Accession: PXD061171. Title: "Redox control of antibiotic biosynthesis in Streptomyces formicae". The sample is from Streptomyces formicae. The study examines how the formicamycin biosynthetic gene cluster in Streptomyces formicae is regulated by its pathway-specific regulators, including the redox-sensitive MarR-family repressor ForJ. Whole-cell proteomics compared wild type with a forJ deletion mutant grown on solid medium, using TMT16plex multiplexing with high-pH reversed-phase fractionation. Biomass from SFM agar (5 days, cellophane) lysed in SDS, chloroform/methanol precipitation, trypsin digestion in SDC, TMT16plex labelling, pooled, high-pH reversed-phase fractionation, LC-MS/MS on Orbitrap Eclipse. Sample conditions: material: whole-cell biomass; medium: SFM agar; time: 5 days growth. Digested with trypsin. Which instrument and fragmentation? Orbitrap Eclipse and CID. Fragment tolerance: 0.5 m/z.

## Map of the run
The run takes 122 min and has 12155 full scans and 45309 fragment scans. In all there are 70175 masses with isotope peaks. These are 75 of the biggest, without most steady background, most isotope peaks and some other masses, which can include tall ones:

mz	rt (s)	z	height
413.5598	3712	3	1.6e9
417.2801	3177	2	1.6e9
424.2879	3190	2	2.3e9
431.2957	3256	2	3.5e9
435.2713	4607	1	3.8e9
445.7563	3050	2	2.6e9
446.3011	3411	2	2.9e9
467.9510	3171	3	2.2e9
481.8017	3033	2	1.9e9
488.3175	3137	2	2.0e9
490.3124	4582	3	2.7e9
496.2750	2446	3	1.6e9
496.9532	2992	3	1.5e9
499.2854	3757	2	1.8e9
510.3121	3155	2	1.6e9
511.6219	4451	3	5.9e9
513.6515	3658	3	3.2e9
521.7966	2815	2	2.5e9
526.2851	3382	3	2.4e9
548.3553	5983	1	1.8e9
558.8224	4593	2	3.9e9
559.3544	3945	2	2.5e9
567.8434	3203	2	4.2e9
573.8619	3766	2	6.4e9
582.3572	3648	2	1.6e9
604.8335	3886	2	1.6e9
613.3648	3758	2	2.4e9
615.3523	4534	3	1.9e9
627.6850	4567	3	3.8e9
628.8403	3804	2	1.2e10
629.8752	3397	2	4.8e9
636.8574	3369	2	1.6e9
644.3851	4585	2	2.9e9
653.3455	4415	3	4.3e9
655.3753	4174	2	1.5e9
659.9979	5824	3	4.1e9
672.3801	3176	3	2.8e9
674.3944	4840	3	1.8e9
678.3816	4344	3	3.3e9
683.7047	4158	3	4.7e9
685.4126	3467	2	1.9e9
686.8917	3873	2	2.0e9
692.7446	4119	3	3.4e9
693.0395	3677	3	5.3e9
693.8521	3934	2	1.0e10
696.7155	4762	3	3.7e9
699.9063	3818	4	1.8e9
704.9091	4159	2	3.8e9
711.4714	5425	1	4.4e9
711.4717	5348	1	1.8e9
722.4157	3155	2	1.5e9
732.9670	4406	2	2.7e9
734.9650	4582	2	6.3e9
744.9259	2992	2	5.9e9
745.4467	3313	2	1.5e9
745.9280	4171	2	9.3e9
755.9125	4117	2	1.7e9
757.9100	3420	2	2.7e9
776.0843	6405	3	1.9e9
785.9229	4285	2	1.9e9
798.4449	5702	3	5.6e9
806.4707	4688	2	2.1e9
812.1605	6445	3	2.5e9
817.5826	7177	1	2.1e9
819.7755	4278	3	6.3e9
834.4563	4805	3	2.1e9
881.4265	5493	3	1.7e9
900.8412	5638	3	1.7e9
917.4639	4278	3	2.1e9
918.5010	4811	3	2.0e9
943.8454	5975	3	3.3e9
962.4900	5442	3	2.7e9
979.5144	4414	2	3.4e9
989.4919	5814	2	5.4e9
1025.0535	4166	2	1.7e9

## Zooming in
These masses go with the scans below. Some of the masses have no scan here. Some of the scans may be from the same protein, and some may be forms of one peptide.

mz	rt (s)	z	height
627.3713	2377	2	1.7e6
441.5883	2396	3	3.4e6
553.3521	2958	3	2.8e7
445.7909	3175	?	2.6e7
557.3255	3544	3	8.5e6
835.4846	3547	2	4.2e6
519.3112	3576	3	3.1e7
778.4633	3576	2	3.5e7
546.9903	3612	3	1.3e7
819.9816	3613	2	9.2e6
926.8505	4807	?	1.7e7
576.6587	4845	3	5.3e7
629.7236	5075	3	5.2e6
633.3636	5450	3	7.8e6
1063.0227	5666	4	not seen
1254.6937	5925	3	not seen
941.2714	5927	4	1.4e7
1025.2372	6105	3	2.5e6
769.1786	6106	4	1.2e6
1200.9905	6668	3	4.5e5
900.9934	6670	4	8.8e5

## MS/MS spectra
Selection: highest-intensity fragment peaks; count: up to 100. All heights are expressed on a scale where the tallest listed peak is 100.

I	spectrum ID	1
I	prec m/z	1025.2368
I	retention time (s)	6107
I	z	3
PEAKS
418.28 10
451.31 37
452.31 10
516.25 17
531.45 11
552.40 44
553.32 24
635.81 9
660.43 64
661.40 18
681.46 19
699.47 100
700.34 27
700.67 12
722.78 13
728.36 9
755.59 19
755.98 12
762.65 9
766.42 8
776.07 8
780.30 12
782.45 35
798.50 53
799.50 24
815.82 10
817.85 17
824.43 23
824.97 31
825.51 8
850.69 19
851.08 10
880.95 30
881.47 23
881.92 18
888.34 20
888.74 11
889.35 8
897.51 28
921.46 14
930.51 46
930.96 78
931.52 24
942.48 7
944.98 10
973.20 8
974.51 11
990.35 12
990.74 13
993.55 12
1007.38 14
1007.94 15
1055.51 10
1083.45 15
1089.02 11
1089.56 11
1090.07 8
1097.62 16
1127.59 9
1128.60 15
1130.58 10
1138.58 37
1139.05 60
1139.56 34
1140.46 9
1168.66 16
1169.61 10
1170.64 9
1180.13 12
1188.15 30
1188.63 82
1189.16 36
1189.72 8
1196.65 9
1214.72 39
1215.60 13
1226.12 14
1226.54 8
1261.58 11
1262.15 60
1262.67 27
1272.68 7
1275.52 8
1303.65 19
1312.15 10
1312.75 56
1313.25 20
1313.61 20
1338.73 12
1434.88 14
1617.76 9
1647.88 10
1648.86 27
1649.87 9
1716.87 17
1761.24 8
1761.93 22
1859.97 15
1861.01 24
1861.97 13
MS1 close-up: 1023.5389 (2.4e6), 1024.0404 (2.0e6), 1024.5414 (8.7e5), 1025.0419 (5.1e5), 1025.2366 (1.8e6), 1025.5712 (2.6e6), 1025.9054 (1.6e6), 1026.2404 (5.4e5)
First choice: [TMTpro]-ILEPGQLNTYDVLVSDDVVFTK[TMTpro]
Estimated confidence: secure, 99%
Explained peaks:
- 451.31: y1
- 552.40: y2
- 699.47: y3
- 798.50: y4
- 897.51: y5
- 1127.59: y7
- 1214.72: y8
- 1130.58: y17 2+
- 418.28: b1
- 531.45: b2
- 660.43: b3
- 942.48: b6
- 1647.88: b12
- 824.43: b12 2+
- 880.95: b13 2+
- 1859.97: b14
- 930.96: b14 2+
- 974.51: b15 2+
- 1089.56: b17 2+
- 1139.05: b18 2+
- 1188.63: b19 2+
- 1262.15: b20 2+
- 1312.15: b21 2+
- 681.46: y3-H2O
- 1196.65: y8-H2O
- 452.31: y1 isotope
- 661.40: b3 isotope
- 700.34: y3 isotope
- 799.50: y4 isotope
- 1215.60: y8 isotope

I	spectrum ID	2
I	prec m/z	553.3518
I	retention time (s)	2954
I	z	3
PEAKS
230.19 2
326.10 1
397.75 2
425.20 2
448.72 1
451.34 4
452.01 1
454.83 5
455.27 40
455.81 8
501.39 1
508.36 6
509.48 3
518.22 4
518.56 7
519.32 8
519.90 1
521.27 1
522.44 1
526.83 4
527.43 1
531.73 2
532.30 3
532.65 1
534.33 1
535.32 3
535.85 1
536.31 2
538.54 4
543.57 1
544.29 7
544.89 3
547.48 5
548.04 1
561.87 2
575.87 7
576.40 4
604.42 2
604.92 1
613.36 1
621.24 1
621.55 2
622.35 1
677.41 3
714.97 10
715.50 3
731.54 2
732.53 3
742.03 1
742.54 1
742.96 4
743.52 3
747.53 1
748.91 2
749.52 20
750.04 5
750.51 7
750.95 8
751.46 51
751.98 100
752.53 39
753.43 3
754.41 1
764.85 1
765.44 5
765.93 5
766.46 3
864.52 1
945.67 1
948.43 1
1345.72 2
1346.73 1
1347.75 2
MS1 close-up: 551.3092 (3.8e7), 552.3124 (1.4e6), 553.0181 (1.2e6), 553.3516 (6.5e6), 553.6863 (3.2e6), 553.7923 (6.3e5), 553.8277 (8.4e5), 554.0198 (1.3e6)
First choice: [TMTpro]-GK[TMTpro]DQLGK[TMTpro]
Estimated confidence: secure, 99%
Explained peaks:
- 451.34: y1
- 508.36: y2
- 621.55: y3
- 749.52: y4
- 397.75: b2 2+
- 455.27: b3 2+
- 519.32: b4 2+
- 575.87: b5 2+
- 547.48: p-H2O 3+
- 509.48: y2 isotope
- 622.35: y3 isotope

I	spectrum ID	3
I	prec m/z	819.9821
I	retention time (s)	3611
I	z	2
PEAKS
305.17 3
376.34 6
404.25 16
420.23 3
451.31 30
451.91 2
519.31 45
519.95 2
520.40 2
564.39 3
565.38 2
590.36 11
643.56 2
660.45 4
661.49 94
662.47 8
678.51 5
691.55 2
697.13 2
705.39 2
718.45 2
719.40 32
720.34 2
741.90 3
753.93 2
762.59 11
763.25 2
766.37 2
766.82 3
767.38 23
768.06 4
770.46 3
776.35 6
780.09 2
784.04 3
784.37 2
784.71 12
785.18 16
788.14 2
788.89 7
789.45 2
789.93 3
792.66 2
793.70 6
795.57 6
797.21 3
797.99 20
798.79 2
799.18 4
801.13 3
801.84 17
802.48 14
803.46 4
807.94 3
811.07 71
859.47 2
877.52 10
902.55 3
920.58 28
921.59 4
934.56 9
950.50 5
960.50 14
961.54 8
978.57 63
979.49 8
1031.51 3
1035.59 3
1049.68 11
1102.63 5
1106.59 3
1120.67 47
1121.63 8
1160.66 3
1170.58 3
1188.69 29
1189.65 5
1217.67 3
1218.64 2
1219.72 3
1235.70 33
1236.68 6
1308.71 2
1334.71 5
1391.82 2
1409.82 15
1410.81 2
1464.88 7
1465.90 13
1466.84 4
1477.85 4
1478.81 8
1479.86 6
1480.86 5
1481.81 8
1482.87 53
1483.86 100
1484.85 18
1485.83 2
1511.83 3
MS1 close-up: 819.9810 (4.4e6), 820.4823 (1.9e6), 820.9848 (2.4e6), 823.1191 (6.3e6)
First choice: [TMTpro]-VDAETGTPLK[TMTpro]
Estimated confidence: secure, 99%
Explained peaks:
- 451.31: y1
- 564.39: y2
- 661.49: y3
- 762.59: y4
- 920.58: y6
- 1049.68: y7
- 1120.67: y8
- 1235.70: y9
- 404.25: b1
- 519.31: b2
- 590.36: b3
- 719.40: b4
- 877.52: b6
- 978.57: b7
- 1188.69: b9
- 902.55: y6-H2O
- 1102.63: y8-H2O
- 1217.67: y9-H2O
- 859.47: b6-H2O
- 960.50: b7-H2O
- 1170.58: b9-H2O
- 376.34: a1
- 950.50: a7
- 1160.66: a9
- 802.48: b5-H2O or y5-NH3
- 811.07: p-H2O 2+
- 662.47: y3 isotope
- 720.34: b4 isotope
- 921.59: y6 isotope
- 961.54: b7-H2O isotope
- 979.49: b7 isotope
- 1121.63: y8 isotope
- 1189.65: b9 isotope
- 1236.68: y9 isotope

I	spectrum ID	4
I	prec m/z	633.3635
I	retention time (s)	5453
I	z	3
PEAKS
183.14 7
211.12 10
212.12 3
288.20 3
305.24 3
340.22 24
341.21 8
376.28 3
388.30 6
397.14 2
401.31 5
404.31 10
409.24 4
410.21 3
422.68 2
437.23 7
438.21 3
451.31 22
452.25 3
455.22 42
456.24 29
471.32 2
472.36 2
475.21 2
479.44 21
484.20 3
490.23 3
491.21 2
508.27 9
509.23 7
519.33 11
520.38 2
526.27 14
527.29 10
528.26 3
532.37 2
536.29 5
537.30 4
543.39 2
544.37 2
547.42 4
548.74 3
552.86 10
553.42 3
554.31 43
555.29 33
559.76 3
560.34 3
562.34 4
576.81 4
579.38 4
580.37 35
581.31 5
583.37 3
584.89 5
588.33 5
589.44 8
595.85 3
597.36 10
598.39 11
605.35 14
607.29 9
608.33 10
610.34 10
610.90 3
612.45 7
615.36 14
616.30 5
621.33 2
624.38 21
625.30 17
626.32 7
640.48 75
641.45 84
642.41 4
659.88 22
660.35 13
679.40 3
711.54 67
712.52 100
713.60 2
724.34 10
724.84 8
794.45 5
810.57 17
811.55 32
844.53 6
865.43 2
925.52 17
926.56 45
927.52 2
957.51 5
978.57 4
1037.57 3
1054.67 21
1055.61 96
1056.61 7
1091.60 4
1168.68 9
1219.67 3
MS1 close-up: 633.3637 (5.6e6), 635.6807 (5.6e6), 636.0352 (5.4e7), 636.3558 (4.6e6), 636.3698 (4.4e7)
First choice: [TMTpro]-ELPAEIFDVEK[TMTpro]
Estimated confidence: probable, 90%
Explained peaks:
- 451.31: y1
- 580.37: y2
- 679.40: y3
- 340.22: y3 2+
- 794.45: y4
- 471.32: y5 2+
- 1054.67: y6
- 547.42: b2
- 844.53: b5
- 957.51: b6
- 479.44: b6 2+
- 552.86: b7 2+
- 1219.67: b8
- 610.34: b8 2+
- 659.88: b9 2+
- 562.34: y2-H2O
- 452.25: y1 isotope
- 581.31: y2 isotope

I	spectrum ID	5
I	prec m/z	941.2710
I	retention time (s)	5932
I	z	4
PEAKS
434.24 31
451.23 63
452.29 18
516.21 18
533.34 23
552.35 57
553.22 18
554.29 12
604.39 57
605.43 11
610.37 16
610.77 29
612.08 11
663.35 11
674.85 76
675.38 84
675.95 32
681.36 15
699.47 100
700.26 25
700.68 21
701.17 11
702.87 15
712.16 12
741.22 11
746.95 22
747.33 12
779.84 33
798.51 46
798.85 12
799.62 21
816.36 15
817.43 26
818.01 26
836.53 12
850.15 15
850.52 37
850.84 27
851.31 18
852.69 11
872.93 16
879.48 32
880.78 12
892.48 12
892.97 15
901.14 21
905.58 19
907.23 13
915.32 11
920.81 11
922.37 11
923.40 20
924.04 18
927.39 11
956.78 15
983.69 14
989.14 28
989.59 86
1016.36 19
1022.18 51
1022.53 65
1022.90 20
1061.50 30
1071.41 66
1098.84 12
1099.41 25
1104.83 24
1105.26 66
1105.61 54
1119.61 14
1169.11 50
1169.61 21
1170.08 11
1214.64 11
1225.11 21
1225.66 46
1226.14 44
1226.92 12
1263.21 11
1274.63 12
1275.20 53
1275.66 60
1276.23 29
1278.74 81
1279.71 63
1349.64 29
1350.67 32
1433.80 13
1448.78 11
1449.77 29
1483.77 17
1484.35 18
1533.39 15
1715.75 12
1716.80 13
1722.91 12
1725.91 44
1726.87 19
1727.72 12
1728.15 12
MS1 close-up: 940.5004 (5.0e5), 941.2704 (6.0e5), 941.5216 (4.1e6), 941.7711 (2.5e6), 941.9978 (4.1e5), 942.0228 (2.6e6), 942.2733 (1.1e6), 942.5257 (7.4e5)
Compared with scan 1, this peptide measures about 688.37 Da heavier. Recurring here: that scan's y1, y2, y3, y4 and y8. Moved by the same mass, divided by the ion's charge: that scan's b12 2+ to 1169.11 (b18 2+ here), b14 2+ to 1275.20 (b20 2+ here).
First choice: [TMTpro]-NLPQVHILEPGQLNTYDVLVSDDVVFTK[TMTpro]
Estimated confidence: probable, 90%
Explained peaks:
- 451.23: y1
- 552.35: y2
- 699.47: y3
- 798.51: y4
- 1214.64: y8
- 610.37: b8 2+
- 675.38: b9 2+
- 1061.50: b16 2+
- 1169.11: b18 2+
- 1225.66: b19 2+
- 1275.20: b20 2+
- 681.36: y3-H2O
- 1725.91: b13-H2O
- 452.29: y1 isotope
- 553.22: y2 isotope
- 1726.87: b13-H2O isotope

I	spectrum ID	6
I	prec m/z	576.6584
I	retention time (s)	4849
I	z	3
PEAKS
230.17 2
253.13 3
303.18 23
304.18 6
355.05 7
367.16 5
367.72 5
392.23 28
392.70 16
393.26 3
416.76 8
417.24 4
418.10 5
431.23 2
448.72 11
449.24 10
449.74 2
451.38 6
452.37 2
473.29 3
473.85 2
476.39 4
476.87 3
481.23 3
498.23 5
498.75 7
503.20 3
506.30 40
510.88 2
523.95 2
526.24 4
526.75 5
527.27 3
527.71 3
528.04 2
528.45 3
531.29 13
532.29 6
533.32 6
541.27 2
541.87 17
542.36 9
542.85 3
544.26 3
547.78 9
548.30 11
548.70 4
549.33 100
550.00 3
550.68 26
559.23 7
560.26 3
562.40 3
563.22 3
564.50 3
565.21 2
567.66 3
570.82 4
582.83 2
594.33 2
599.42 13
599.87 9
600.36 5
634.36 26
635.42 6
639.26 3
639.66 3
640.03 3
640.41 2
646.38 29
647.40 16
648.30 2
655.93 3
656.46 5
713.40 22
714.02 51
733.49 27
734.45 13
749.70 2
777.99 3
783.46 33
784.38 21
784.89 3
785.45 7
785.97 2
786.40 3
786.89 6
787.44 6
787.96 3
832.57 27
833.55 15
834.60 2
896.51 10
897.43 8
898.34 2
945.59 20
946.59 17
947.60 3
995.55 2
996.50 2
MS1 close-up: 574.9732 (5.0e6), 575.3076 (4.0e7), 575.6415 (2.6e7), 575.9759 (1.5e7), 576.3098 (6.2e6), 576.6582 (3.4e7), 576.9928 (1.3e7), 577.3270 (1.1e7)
First choice: [TMTpro]-VTEVVLHDLDAGR
Estimated confidence: secure, 99%
Explained peaks:
- 303.18: y3
- 531.29: y5
- 646.38: y6
- 783.46: y7
- 392.23: y7 2+
- 896.51: y8
- 448.72: y8 2+
- 995.55: y9
- 548.30: y10 2+
- 634.36: b3
- 733.49: b4
- 832.57: b5
- 416.76: b5 2+
- 945.59: b6
- 541.87: b7 2+
- 599.42: b8 2+
- 655.93: b9 2+
- 713.40: b10 2+
- 532.29: y5 isotope
- 635.42: b3 isotope
- 647.40: y6 isotope
- 734.45: b4 isotope
- 784.38: y7 isotope
- 833.55: b5 isotope

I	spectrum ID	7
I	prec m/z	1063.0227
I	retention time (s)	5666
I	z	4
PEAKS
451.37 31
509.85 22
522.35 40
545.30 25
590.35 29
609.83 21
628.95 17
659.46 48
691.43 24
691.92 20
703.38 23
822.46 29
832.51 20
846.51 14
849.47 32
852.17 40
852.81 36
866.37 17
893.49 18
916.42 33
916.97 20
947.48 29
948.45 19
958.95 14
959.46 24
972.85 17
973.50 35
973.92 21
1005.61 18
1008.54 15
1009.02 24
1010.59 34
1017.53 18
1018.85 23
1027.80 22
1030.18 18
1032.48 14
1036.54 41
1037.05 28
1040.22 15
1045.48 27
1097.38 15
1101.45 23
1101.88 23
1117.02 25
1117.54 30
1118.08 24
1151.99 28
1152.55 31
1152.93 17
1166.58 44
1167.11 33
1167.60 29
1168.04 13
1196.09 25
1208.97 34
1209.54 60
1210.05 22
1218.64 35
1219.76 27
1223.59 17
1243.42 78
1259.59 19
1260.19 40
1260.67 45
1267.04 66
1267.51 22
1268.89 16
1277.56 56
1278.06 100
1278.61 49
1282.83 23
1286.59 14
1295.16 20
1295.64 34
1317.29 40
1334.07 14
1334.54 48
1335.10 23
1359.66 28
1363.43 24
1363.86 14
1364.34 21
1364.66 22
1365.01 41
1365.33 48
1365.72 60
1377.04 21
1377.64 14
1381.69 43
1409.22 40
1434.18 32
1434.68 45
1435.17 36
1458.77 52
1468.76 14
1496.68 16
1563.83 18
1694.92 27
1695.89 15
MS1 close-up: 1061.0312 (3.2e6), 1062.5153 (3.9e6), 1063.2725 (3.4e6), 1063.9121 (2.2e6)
First choice: [TMTpro]-VSVLEDAAEYSLIHNGDDVWAYDSASNEAYHAK[TMTpro] at M+1
Estimated confidence: favoured, 65%
Lower-ranked matches: [TMTpro]-VSVLEDAAEYSLIHN[Deamidated]GDDVWAYDSASNEAYHAK[TMTpro] (outside chance, 20%); [TMTpro]-VSVLEDAAEYSLIHNGDDVWAYDSASN[Deamidated]EAYHAK[TMTpro] (outside chance, 10%)
A deamidated peptide is hard to tell from a heavier isotope of the unmodified one.
Explained peaks for the leading candidate:
- 451.37: y1
- 522.35: y2
- 659.46: y3
- 822.46: y4
- 893.49: y5
- 1223.59: y8
- 1496.68: y11
- 958.95: y14 2+
- 1008.54: y15 2+
- 1151.99: y18 2+
- 1209.54: y19 2+
- 1278.06: y20 2+
- 852.17: y20 3+
- 1334.54: y21 2+
- 1101.45: y27 3+
- 590.35: b3
- 703.38: b4
- 832.51: b5
- 947.48: b6
- 1218.64: b9
- 1468.76: b11
- 1694.92: b13
- 916.42: b14 2+
- 973.50: b15 2+
- 1117.54: b18 2+
- 1166.58: b19 2+
- 1259.59: b20 2+
- 1295.16: b21 2+
- 1377.04: b22 2+
- 1563.83: b12-H2O
- 691.43: y10 2+ or b10 2+
- 1381.69: y10 or b10
- 1434.18: y23 2+ or b23 2+
- 948.45: b6 isotope
- 1219.76: b9 isotope
- 1695.89: b13 isotope

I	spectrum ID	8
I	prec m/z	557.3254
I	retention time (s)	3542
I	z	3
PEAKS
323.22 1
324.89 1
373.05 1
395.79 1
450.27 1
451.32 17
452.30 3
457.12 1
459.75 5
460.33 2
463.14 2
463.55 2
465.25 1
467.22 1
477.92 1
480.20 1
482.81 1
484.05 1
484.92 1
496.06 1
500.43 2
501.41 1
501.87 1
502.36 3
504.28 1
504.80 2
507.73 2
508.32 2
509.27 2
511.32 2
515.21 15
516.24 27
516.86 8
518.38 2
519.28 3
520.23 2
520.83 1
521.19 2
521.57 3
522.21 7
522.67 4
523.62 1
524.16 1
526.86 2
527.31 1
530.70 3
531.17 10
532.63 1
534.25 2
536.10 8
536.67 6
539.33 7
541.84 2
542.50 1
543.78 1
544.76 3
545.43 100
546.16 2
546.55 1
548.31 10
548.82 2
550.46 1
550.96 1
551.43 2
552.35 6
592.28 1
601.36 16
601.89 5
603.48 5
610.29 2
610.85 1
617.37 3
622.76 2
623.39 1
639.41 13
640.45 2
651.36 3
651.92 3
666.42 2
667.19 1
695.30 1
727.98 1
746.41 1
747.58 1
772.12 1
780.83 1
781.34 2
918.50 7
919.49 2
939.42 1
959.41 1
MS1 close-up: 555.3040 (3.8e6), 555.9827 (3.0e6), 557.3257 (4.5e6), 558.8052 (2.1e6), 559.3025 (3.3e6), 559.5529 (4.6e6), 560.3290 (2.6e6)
First choice: [TMTpro]-NVVEGDISTK[TMTpro]
Estimated confidence: probable, 90%
Explained peaks:
- 451.32: y1
- 552.35: y2
- 639.41: y3
- 617.37: b3
- 918.50: b6
- 459.75: b6 2+
- 516.24: b7 2+
- 601.36: b9-H2O 2+
- 452.30: y1 isotope
- 640.45: y3 isotope
- 919.49: b6 isotope

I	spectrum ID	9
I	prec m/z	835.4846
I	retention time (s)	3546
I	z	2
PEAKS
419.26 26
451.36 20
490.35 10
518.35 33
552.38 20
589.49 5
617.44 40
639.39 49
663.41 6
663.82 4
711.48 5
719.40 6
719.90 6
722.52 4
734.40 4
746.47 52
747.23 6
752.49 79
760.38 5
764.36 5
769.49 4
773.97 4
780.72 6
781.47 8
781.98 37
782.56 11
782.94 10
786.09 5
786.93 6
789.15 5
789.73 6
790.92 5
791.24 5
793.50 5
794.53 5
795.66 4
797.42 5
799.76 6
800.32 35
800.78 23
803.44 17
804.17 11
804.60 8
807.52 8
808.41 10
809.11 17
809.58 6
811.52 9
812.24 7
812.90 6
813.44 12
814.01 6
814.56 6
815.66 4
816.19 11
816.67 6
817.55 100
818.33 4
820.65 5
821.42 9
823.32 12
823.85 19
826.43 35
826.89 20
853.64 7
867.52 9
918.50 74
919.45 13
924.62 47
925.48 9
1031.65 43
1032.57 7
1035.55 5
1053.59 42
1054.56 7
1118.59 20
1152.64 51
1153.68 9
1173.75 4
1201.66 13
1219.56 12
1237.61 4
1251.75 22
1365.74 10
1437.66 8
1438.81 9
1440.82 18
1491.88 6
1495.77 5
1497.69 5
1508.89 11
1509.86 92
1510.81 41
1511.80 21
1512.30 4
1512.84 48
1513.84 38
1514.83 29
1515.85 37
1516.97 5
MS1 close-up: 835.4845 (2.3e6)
The same neutral mass as scan 8, at another charge and at about the same time. Shared peaks include scan 8's b3, b6, y1, y2 and y3.
First choice: [TMTpro]-NVVEGDISTK[TMTpro]
Estimated confidence: secure, 99%
Explained peaks:
- 451.36: y1
- 552.38: y2
- 639.39: y3
- 752.49: y4
- 867.52: y5
- 924.62: y6
- 1053.59: y7
- 1152.64: y8
- 1251.75: y9
- 419.26: b1
- 518.35: b2
- 617.44: b3
- 746.47: b4
- 803.44: b5
- 918.50: b6
- 1031.65: b7
- 1118.59: b8
- 1219.56: b9
- 734.40: y4-H2O
- 1035.55: y7-H2O
- 1201.66: b9-H2O
- 490.35: a2
- 589.49: a3
- 826.43: p-H2O 2+
- 919.45: b6 isotope
- 925.48: y6 isotope
- 1032.57: b7 isotope
- 1054.56: y7 isotope
- 1153.68: y8 isotope

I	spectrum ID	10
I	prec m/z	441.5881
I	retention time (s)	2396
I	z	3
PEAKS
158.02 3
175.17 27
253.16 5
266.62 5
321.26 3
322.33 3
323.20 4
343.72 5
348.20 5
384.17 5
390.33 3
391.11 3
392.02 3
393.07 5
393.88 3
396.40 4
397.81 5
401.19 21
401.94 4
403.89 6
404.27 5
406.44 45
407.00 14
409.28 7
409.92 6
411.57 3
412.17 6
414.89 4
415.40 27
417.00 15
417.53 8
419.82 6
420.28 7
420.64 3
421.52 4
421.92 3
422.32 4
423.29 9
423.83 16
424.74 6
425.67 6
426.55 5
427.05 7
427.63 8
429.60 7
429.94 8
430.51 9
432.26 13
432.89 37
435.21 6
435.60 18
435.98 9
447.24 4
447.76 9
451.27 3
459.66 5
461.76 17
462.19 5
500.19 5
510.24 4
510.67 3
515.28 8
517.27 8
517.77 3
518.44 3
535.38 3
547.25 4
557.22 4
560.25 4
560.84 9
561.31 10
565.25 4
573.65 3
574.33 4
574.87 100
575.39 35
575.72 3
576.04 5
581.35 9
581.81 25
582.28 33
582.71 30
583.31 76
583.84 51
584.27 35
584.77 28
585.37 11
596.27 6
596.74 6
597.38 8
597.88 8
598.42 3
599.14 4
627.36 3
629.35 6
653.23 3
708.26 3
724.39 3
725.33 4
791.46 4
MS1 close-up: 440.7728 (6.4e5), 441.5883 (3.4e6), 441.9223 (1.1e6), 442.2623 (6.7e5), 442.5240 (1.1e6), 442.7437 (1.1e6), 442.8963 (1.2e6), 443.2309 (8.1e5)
First choice: [TMTpro]-ARYQVPER
Estimated confidence: probable, 90%
Explained peaks:
- 175.17: y1
- 401.19: y3
- 500.19: y4
- 791.46: y6
- 461.76: b5 2+
- 574.87: b7 2+
- 435.60: p-H2O 3+

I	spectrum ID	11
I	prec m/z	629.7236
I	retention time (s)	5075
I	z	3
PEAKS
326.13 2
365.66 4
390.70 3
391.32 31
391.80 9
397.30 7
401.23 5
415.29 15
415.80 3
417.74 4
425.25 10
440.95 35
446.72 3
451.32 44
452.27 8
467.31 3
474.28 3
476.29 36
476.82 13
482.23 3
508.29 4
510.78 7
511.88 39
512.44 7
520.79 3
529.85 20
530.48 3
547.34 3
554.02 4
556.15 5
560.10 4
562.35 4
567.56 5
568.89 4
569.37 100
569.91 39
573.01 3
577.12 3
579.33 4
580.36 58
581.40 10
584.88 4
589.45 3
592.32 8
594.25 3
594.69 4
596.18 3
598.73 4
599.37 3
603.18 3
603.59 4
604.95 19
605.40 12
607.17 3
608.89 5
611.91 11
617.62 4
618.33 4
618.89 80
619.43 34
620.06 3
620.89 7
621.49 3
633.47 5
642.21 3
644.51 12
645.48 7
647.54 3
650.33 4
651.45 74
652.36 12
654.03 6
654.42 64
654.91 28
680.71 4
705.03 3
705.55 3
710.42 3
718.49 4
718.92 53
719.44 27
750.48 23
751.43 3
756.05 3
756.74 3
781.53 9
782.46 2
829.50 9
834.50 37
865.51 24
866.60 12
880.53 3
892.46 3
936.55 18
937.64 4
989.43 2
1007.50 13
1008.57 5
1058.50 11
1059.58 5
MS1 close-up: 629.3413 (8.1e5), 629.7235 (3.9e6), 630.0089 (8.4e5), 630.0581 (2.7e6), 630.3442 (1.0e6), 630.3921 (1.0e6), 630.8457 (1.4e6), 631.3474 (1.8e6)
First choice: [TMTpro]-LLIHVAADVAEK[TMTpro]
Estimated confidence: secure, 99%
Explained peaks:
- 451.32: y1
- 580.36: y2
- 651.45: y3
- 750.48: y4
- 865.51: y5
- 936.55: y6
- 1007.50: y7
- 415.29: y9 3+
- 644.51: b3
- 781.53: b4
- 391.32: b4 2+
- 880.53: b5
- 440.95: b5 2+
- 476.29: b6 2+
- 511.88: b7 2+
- 569.37: b8 2+
- 618.89: b9 2+
- 654.42: b10 2+
- 718.92: b11 2+
- 562.35: y2-H2O
- 452.27: y1 isotope
- 581.40: y2 isotope
- 652.36: y3 isotope
- 751.43: y4 isotope
- 782.46: b4 isotope
- 866.60: y5 isotope
- 937.64: y6 isotope
- 1008.57: y7 isotope

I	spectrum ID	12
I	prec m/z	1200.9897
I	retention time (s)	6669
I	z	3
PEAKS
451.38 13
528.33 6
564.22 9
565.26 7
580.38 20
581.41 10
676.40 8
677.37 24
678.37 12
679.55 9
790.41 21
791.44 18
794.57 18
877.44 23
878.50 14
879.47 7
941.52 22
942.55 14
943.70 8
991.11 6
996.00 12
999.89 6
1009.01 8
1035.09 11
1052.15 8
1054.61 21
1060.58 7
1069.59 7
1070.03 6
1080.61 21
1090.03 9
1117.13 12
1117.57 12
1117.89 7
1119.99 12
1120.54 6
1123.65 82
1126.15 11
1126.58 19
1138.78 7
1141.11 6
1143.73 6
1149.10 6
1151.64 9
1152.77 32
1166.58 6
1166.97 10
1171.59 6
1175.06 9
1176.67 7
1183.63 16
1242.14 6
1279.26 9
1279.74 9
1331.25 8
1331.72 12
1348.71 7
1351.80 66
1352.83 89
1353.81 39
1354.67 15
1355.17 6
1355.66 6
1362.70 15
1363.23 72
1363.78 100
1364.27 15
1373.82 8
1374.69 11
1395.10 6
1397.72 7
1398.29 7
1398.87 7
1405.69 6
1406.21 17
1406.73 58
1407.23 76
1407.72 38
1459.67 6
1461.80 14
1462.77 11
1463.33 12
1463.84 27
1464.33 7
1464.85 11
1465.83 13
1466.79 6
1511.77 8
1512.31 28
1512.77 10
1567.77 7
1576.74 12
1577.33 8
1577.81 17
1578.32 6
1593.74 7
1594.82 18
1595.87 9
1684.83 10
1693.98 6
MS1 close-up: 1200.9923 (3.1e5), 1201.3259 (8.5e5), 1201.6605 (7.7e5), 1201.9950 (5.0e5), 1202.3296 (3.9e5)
Against scan 4, the neutral mass is about 1702.88 Da heavier. Recurring here: scan 4's y1, y2, y4 and y6. Moved by the same mass, divided by the ion's charge: scan 4's b8 2+ to 1461.80 (b25 2+ here), b9 2+ to 1511.77 (b26 2+ here).
First choice: M[Oxidation]STIDILSPAGDK[TMTpro]TGTVELPAEIFDVEK[TMTpro]
Estimated confidence: probable, 90%
Explained peaks:
- 451.38: y1
- 580.38: y2
- 794.57: y4
- 941.52: y5
- 1054.61: y6
- 1183.63: y7
- 1351.80: y9
- 676.40: y9 2+
- 1464.85: y10
- 1593.74: y11
- 1363.23: y20 2+
- 1406.73: y21 2+
- 1577.33: y24 2+
- 564.22: b5
- 677.37: b6
- 790.41: b7
- 877.44: b8
- 1461.80: b25 2+
- 1511.77: b26 2+
- 1166.58: y7-NH3
- 581.41: y2 isotope
- 678.37: b6 isotope
- 878.50: b8 isotope
- 942.55: y5 isotope

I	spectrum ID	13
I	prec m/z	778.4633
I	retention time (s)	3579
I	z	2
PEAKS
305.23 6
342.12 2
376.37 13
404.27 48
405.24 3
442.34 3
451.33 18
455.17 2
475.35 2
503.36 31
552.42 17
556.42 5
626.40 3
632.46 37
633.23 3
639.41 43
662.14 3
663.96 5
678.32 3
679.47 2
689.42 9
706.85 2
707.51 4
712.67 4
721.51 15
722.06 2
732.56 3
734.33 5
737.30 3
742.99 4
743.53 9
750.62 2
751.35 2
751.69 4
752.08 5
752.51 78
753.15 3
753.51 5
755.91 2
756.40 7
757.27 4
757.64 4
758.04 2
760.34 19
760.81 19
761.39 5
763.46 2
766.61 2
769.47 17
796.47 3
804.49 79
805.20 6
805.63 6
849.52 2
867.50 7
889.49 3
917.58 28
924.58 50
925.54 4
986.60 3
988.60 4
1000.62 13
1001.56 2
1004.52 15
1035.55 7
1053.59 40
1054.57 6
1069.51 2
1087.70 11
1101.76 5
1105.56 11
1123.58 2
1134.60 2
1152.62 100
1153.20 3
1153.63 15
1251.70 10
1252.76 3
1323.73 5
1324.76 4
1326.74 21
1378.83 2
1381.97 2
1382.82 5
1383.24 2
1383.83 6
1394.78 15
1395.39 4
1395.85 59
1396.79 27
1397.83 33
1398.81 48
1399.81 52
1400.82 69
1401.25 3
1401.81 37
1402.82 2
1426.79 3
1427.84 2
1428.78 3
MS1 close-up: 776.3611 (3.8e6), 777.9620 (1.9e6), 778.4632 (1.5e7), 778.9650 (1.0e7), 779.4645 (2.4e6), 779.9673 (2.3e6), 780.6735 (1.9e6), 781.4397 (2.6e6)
Relative to scan 8, the neutral mass is about 114.04 Da lighter. Recurring here: scan 8's y1, y2 and y3. Moved by the same mass: that scan's b3 to 503.36 (b2 here), b6 to 804.49 (b5 here).
First choice: [TMTpro]-VVEGDISTK[TMTpro]
Estimated confidence: secure, 99%
Explained peaks:
- 451.33: y1
- 552.42: y2
- 639.41: y3
- 752.51: y4
- 867.50: y5
- 924.58: y6
- 1053.59: y7
- 1152.62: y8
- 404.27: b1
- 503.36: b2
- 632.46: b3
- 689.42: b4
- 804.49: b5
- 917.58: b6
- 1004.52: b7
- 1105.56: b8
- 849.52: y5-H2O
- 1035.55: y7-H2O
- 1134.60: y8-H2O
- 986.60: b7-H2O
- 1087.70: b8-H2O
- 376.37: a1
- 475.35: a2
- 769.47: p-H2O 2+
- 405.24: b1 isotope
- 925.54: y6 isotope
- 1054.57: y7 isotope

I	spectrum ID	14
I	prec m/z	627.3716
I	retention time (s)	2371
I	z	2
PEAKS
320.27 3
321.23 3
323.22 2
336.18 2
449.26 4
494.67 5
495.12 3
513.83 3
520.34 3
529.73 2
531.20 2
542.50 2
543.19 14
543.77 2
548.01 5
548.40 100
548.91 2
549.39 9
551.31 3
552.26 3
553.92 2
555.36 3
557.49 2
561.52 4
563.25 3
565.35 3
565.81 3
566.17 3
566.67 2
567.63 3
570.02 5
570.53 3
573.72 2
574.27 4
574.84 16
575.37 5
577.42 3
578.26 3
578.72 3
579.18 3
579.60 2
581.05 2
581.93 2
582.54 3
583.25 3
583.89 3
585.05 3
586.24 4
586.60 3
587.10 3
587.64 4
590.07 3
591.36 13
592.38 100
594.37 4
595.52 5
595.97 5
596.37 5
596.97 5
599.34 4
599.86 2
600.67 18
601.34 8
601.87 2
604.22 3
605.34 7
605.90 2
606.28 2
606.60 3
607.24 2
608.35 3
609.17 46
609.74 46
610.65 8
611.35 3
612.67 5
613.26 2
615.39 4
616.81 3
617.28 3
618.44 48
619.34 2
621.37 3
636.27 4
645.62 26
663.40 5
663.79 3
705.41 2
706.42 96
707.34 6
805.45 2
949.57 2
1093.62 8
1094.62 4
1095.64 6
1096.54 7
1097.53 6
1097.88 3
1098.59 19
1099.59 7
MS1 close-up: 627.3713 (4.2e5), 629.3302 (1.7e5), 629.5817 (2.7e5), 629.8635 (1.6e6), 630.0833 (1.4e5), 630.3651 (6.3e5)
First choice: [TMTpro]-GSAADPK[TMTpro]
Estimated confidence: favoured, 80%
Explained peaks:
- 548.40: y2
- 663.40: y3
- 805.45: y5
- 449.26: b2
- 520.34: b3
- 591.36: b4
- 706.42: b5
- 618.44: p-H2O 2+
- 707.34: b5 isotope

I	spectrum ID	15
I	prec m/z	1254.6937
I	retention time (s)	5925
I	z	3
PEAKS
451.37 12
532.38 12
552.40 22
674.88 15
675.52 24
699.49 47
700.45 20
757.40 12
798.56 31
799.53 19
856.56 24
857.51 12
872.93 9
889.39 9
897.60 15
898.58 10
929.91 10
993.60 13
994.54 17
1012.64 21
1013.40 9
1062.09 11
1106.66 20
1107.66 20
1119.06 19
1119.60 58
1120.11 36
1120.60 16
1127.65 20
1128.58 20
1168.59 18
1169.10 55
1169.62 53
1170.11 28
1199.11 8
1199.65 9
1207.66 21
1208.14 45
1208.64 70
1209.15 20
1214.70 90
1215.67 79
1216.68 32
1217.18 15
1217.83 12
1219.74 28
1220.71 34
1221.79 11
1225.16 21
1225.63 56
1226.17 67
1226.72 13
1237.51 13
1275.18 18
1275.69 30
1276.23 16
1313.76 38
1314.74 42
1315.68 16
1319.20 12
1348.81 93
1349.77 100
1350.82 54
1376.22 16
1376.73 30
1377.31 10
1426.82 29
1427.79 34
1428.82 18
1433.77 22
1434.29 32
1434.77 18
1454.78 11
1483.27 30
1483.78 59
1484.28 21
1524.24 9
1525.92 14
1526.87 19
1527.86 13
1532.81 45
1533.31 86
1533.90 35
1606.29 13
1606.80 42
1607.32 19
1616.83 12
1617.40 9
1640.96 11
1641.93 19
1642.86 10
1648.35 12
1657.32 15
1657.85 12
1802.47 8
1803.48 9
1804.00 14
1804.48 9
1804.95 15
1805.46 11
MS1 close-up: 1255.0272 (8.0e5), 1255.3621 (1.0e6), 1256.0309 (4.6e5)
Same neutral mass as scan 5, in a different charge state and at about the same time. Shared peaks include scan 5's b18 2+, b19 2+, b20 2+, y1, y2, y3, y4 and y8.
First choice: [TMTpro]-NLPQVHILEPGQLNTYDVLVSDDVVFTK[TMTpro]
Estimated confidence: secure, 99%
Explained peaks:
- 451.37: y1
- 552.40: y2
- 699.49: y3
- 798.56: y4
- 897.60: y5
- 1012.64: y6
- 1127.65: y7
- 1214.70: y8
- 1313.76: y9
- 1426.82: y10
- 1525.92: y11
- 1640.96: y12
- 1804.00: y13
- 1208.14: y19 2+
- 532.38: b2
- 757.40: b4
- 856.56: b5
- 993.60: b6
- 1106.66: b7
- 1219.74: b8
- 1348.81: b9
- 674.88: b9 2+
- 929.91: b14 2+
- 1119.06: b17 2+
- 1169.10: b18 2+
- 1225.63: b19 2+
- 1275.18: b20 2+
- 1483.27: b24 2+
- 1532.81: b25 2+
- 994.54: y6-H2O
- 1427.79: b10-H2O
- 1376.22: b22 2+ or y22-H2O 2+
- 700.45: y3 isotope
- 799.53: y4 isotope
- 857.51: b5 isotope
- 898.58: y5 isotope
- 1215.67: y8 isotope
- 1428.82: b10-H2O isotope

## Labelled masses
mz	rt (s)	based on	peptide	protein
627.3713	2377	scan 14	[TMTpro]-GSAADPK[TMTpro] (uncertain)	MucB/RseB N-terminal domain-containing protein (A0A291QE18), if the peptide is right
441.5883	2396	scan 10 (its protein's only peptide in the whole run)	[TMTpro]-ARYQVPER	rplO (rests on one peptide)
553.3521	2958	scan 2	[TMTpro]-GK[TMTpro]DQLGK[TMTpro]	MucB/RseB N-terminal domain-containing protein (A0A291QE18)
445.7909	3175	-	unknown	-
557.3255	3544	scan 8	[TMTpro]-NVVEGDISTK[TMTpro]	rplD
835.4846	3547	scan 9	[TMTpro]-NVVEGDISTK[TMTpro]	rplD
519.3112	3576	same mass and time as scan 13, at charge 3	[TMTpro]-VVEGDISTK[TMTpro]	rplD
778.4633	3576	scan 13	[TMTpro]-VVEGDISTK[TMTpro]	rplD
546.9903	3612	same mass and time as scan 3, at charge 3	[TMTpro]-VDAETGTPLK[TMTpro]	MucB/RseB N-terminal domain-containing protein (A0A291QE18)
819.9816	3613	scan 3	[TMTpro]-VDAETGTPLK[TMTpro]	MucB/RseB N-terminal domain-containing protein (A0A291QE18)
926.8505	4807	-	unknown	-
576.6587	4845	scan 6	[TMTpro]-VTEVVLHDLDAGR	Putative 6-phospho-beta-glucosidase (A0A291QKL9)
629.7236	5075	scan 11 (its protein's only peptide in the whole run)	[TMTpro]-LLIHVAADVAEK[TMTpro]	ureA (rests on one peptide)
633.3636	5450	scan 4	[TMTpro]-ELPAEIFDVEK[TMTpro]	rplD
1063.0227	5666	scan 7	[TMTpro]-VSVLEDAAEYSLIHNGDDVWAYDSASNEAYHAK[TMTpro] at M+1 (uncertain)	MucB/RseB N-terminal domain-containing protein (A0A291QE18)
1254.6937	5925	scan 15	[TMTpro]-NLPQVHILEPGQLNTYDVLVSDDVVFTK[TMTpro]	rplD
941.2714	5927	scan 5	[TMTpro]-NLPQVHILEPGQLNTYDVLVSDDVVFTK[TMTpro]	rplD
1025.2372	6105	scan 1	[TMTpro]-ILEPGQLNTYDVLVSDDVVFTK[TMTpro]	rplD
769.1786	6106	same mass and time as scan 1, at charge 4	[TMTpro]-ILEPGQLNTYDVLVSDDVVFTK[TMTpro]	rplD
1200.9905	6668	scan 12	M[Oxidation]STIDILSPAGDK[TMTpro]TGTVELPAEIFDVEK[TMTpro]	rplD
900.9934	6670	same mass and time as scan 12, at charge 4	M[Oxidation]STIDILSPAGDK[TMTpro]TGTVELPAEIFDVEK[TMTpro]	rplD

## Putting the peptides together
- Scans 1, 4, 5, 8, 9, 12, 13 and 15: 6 peptides of Large ribosomal subunit protein uL4 (rplD, A0A291QEB1). These scans cover residues 1-28, 129-138 and 170-197 of its 217 residues.
- Scans 2, 3 and 7: 3 peptides of MucB/RseB N-terminal domain-containing protein (KY5_4729, A0A291QE18). These scans cover residues 144-176, 253-262 and 317-323 of its 418 residues. Scan 14 may belong here too.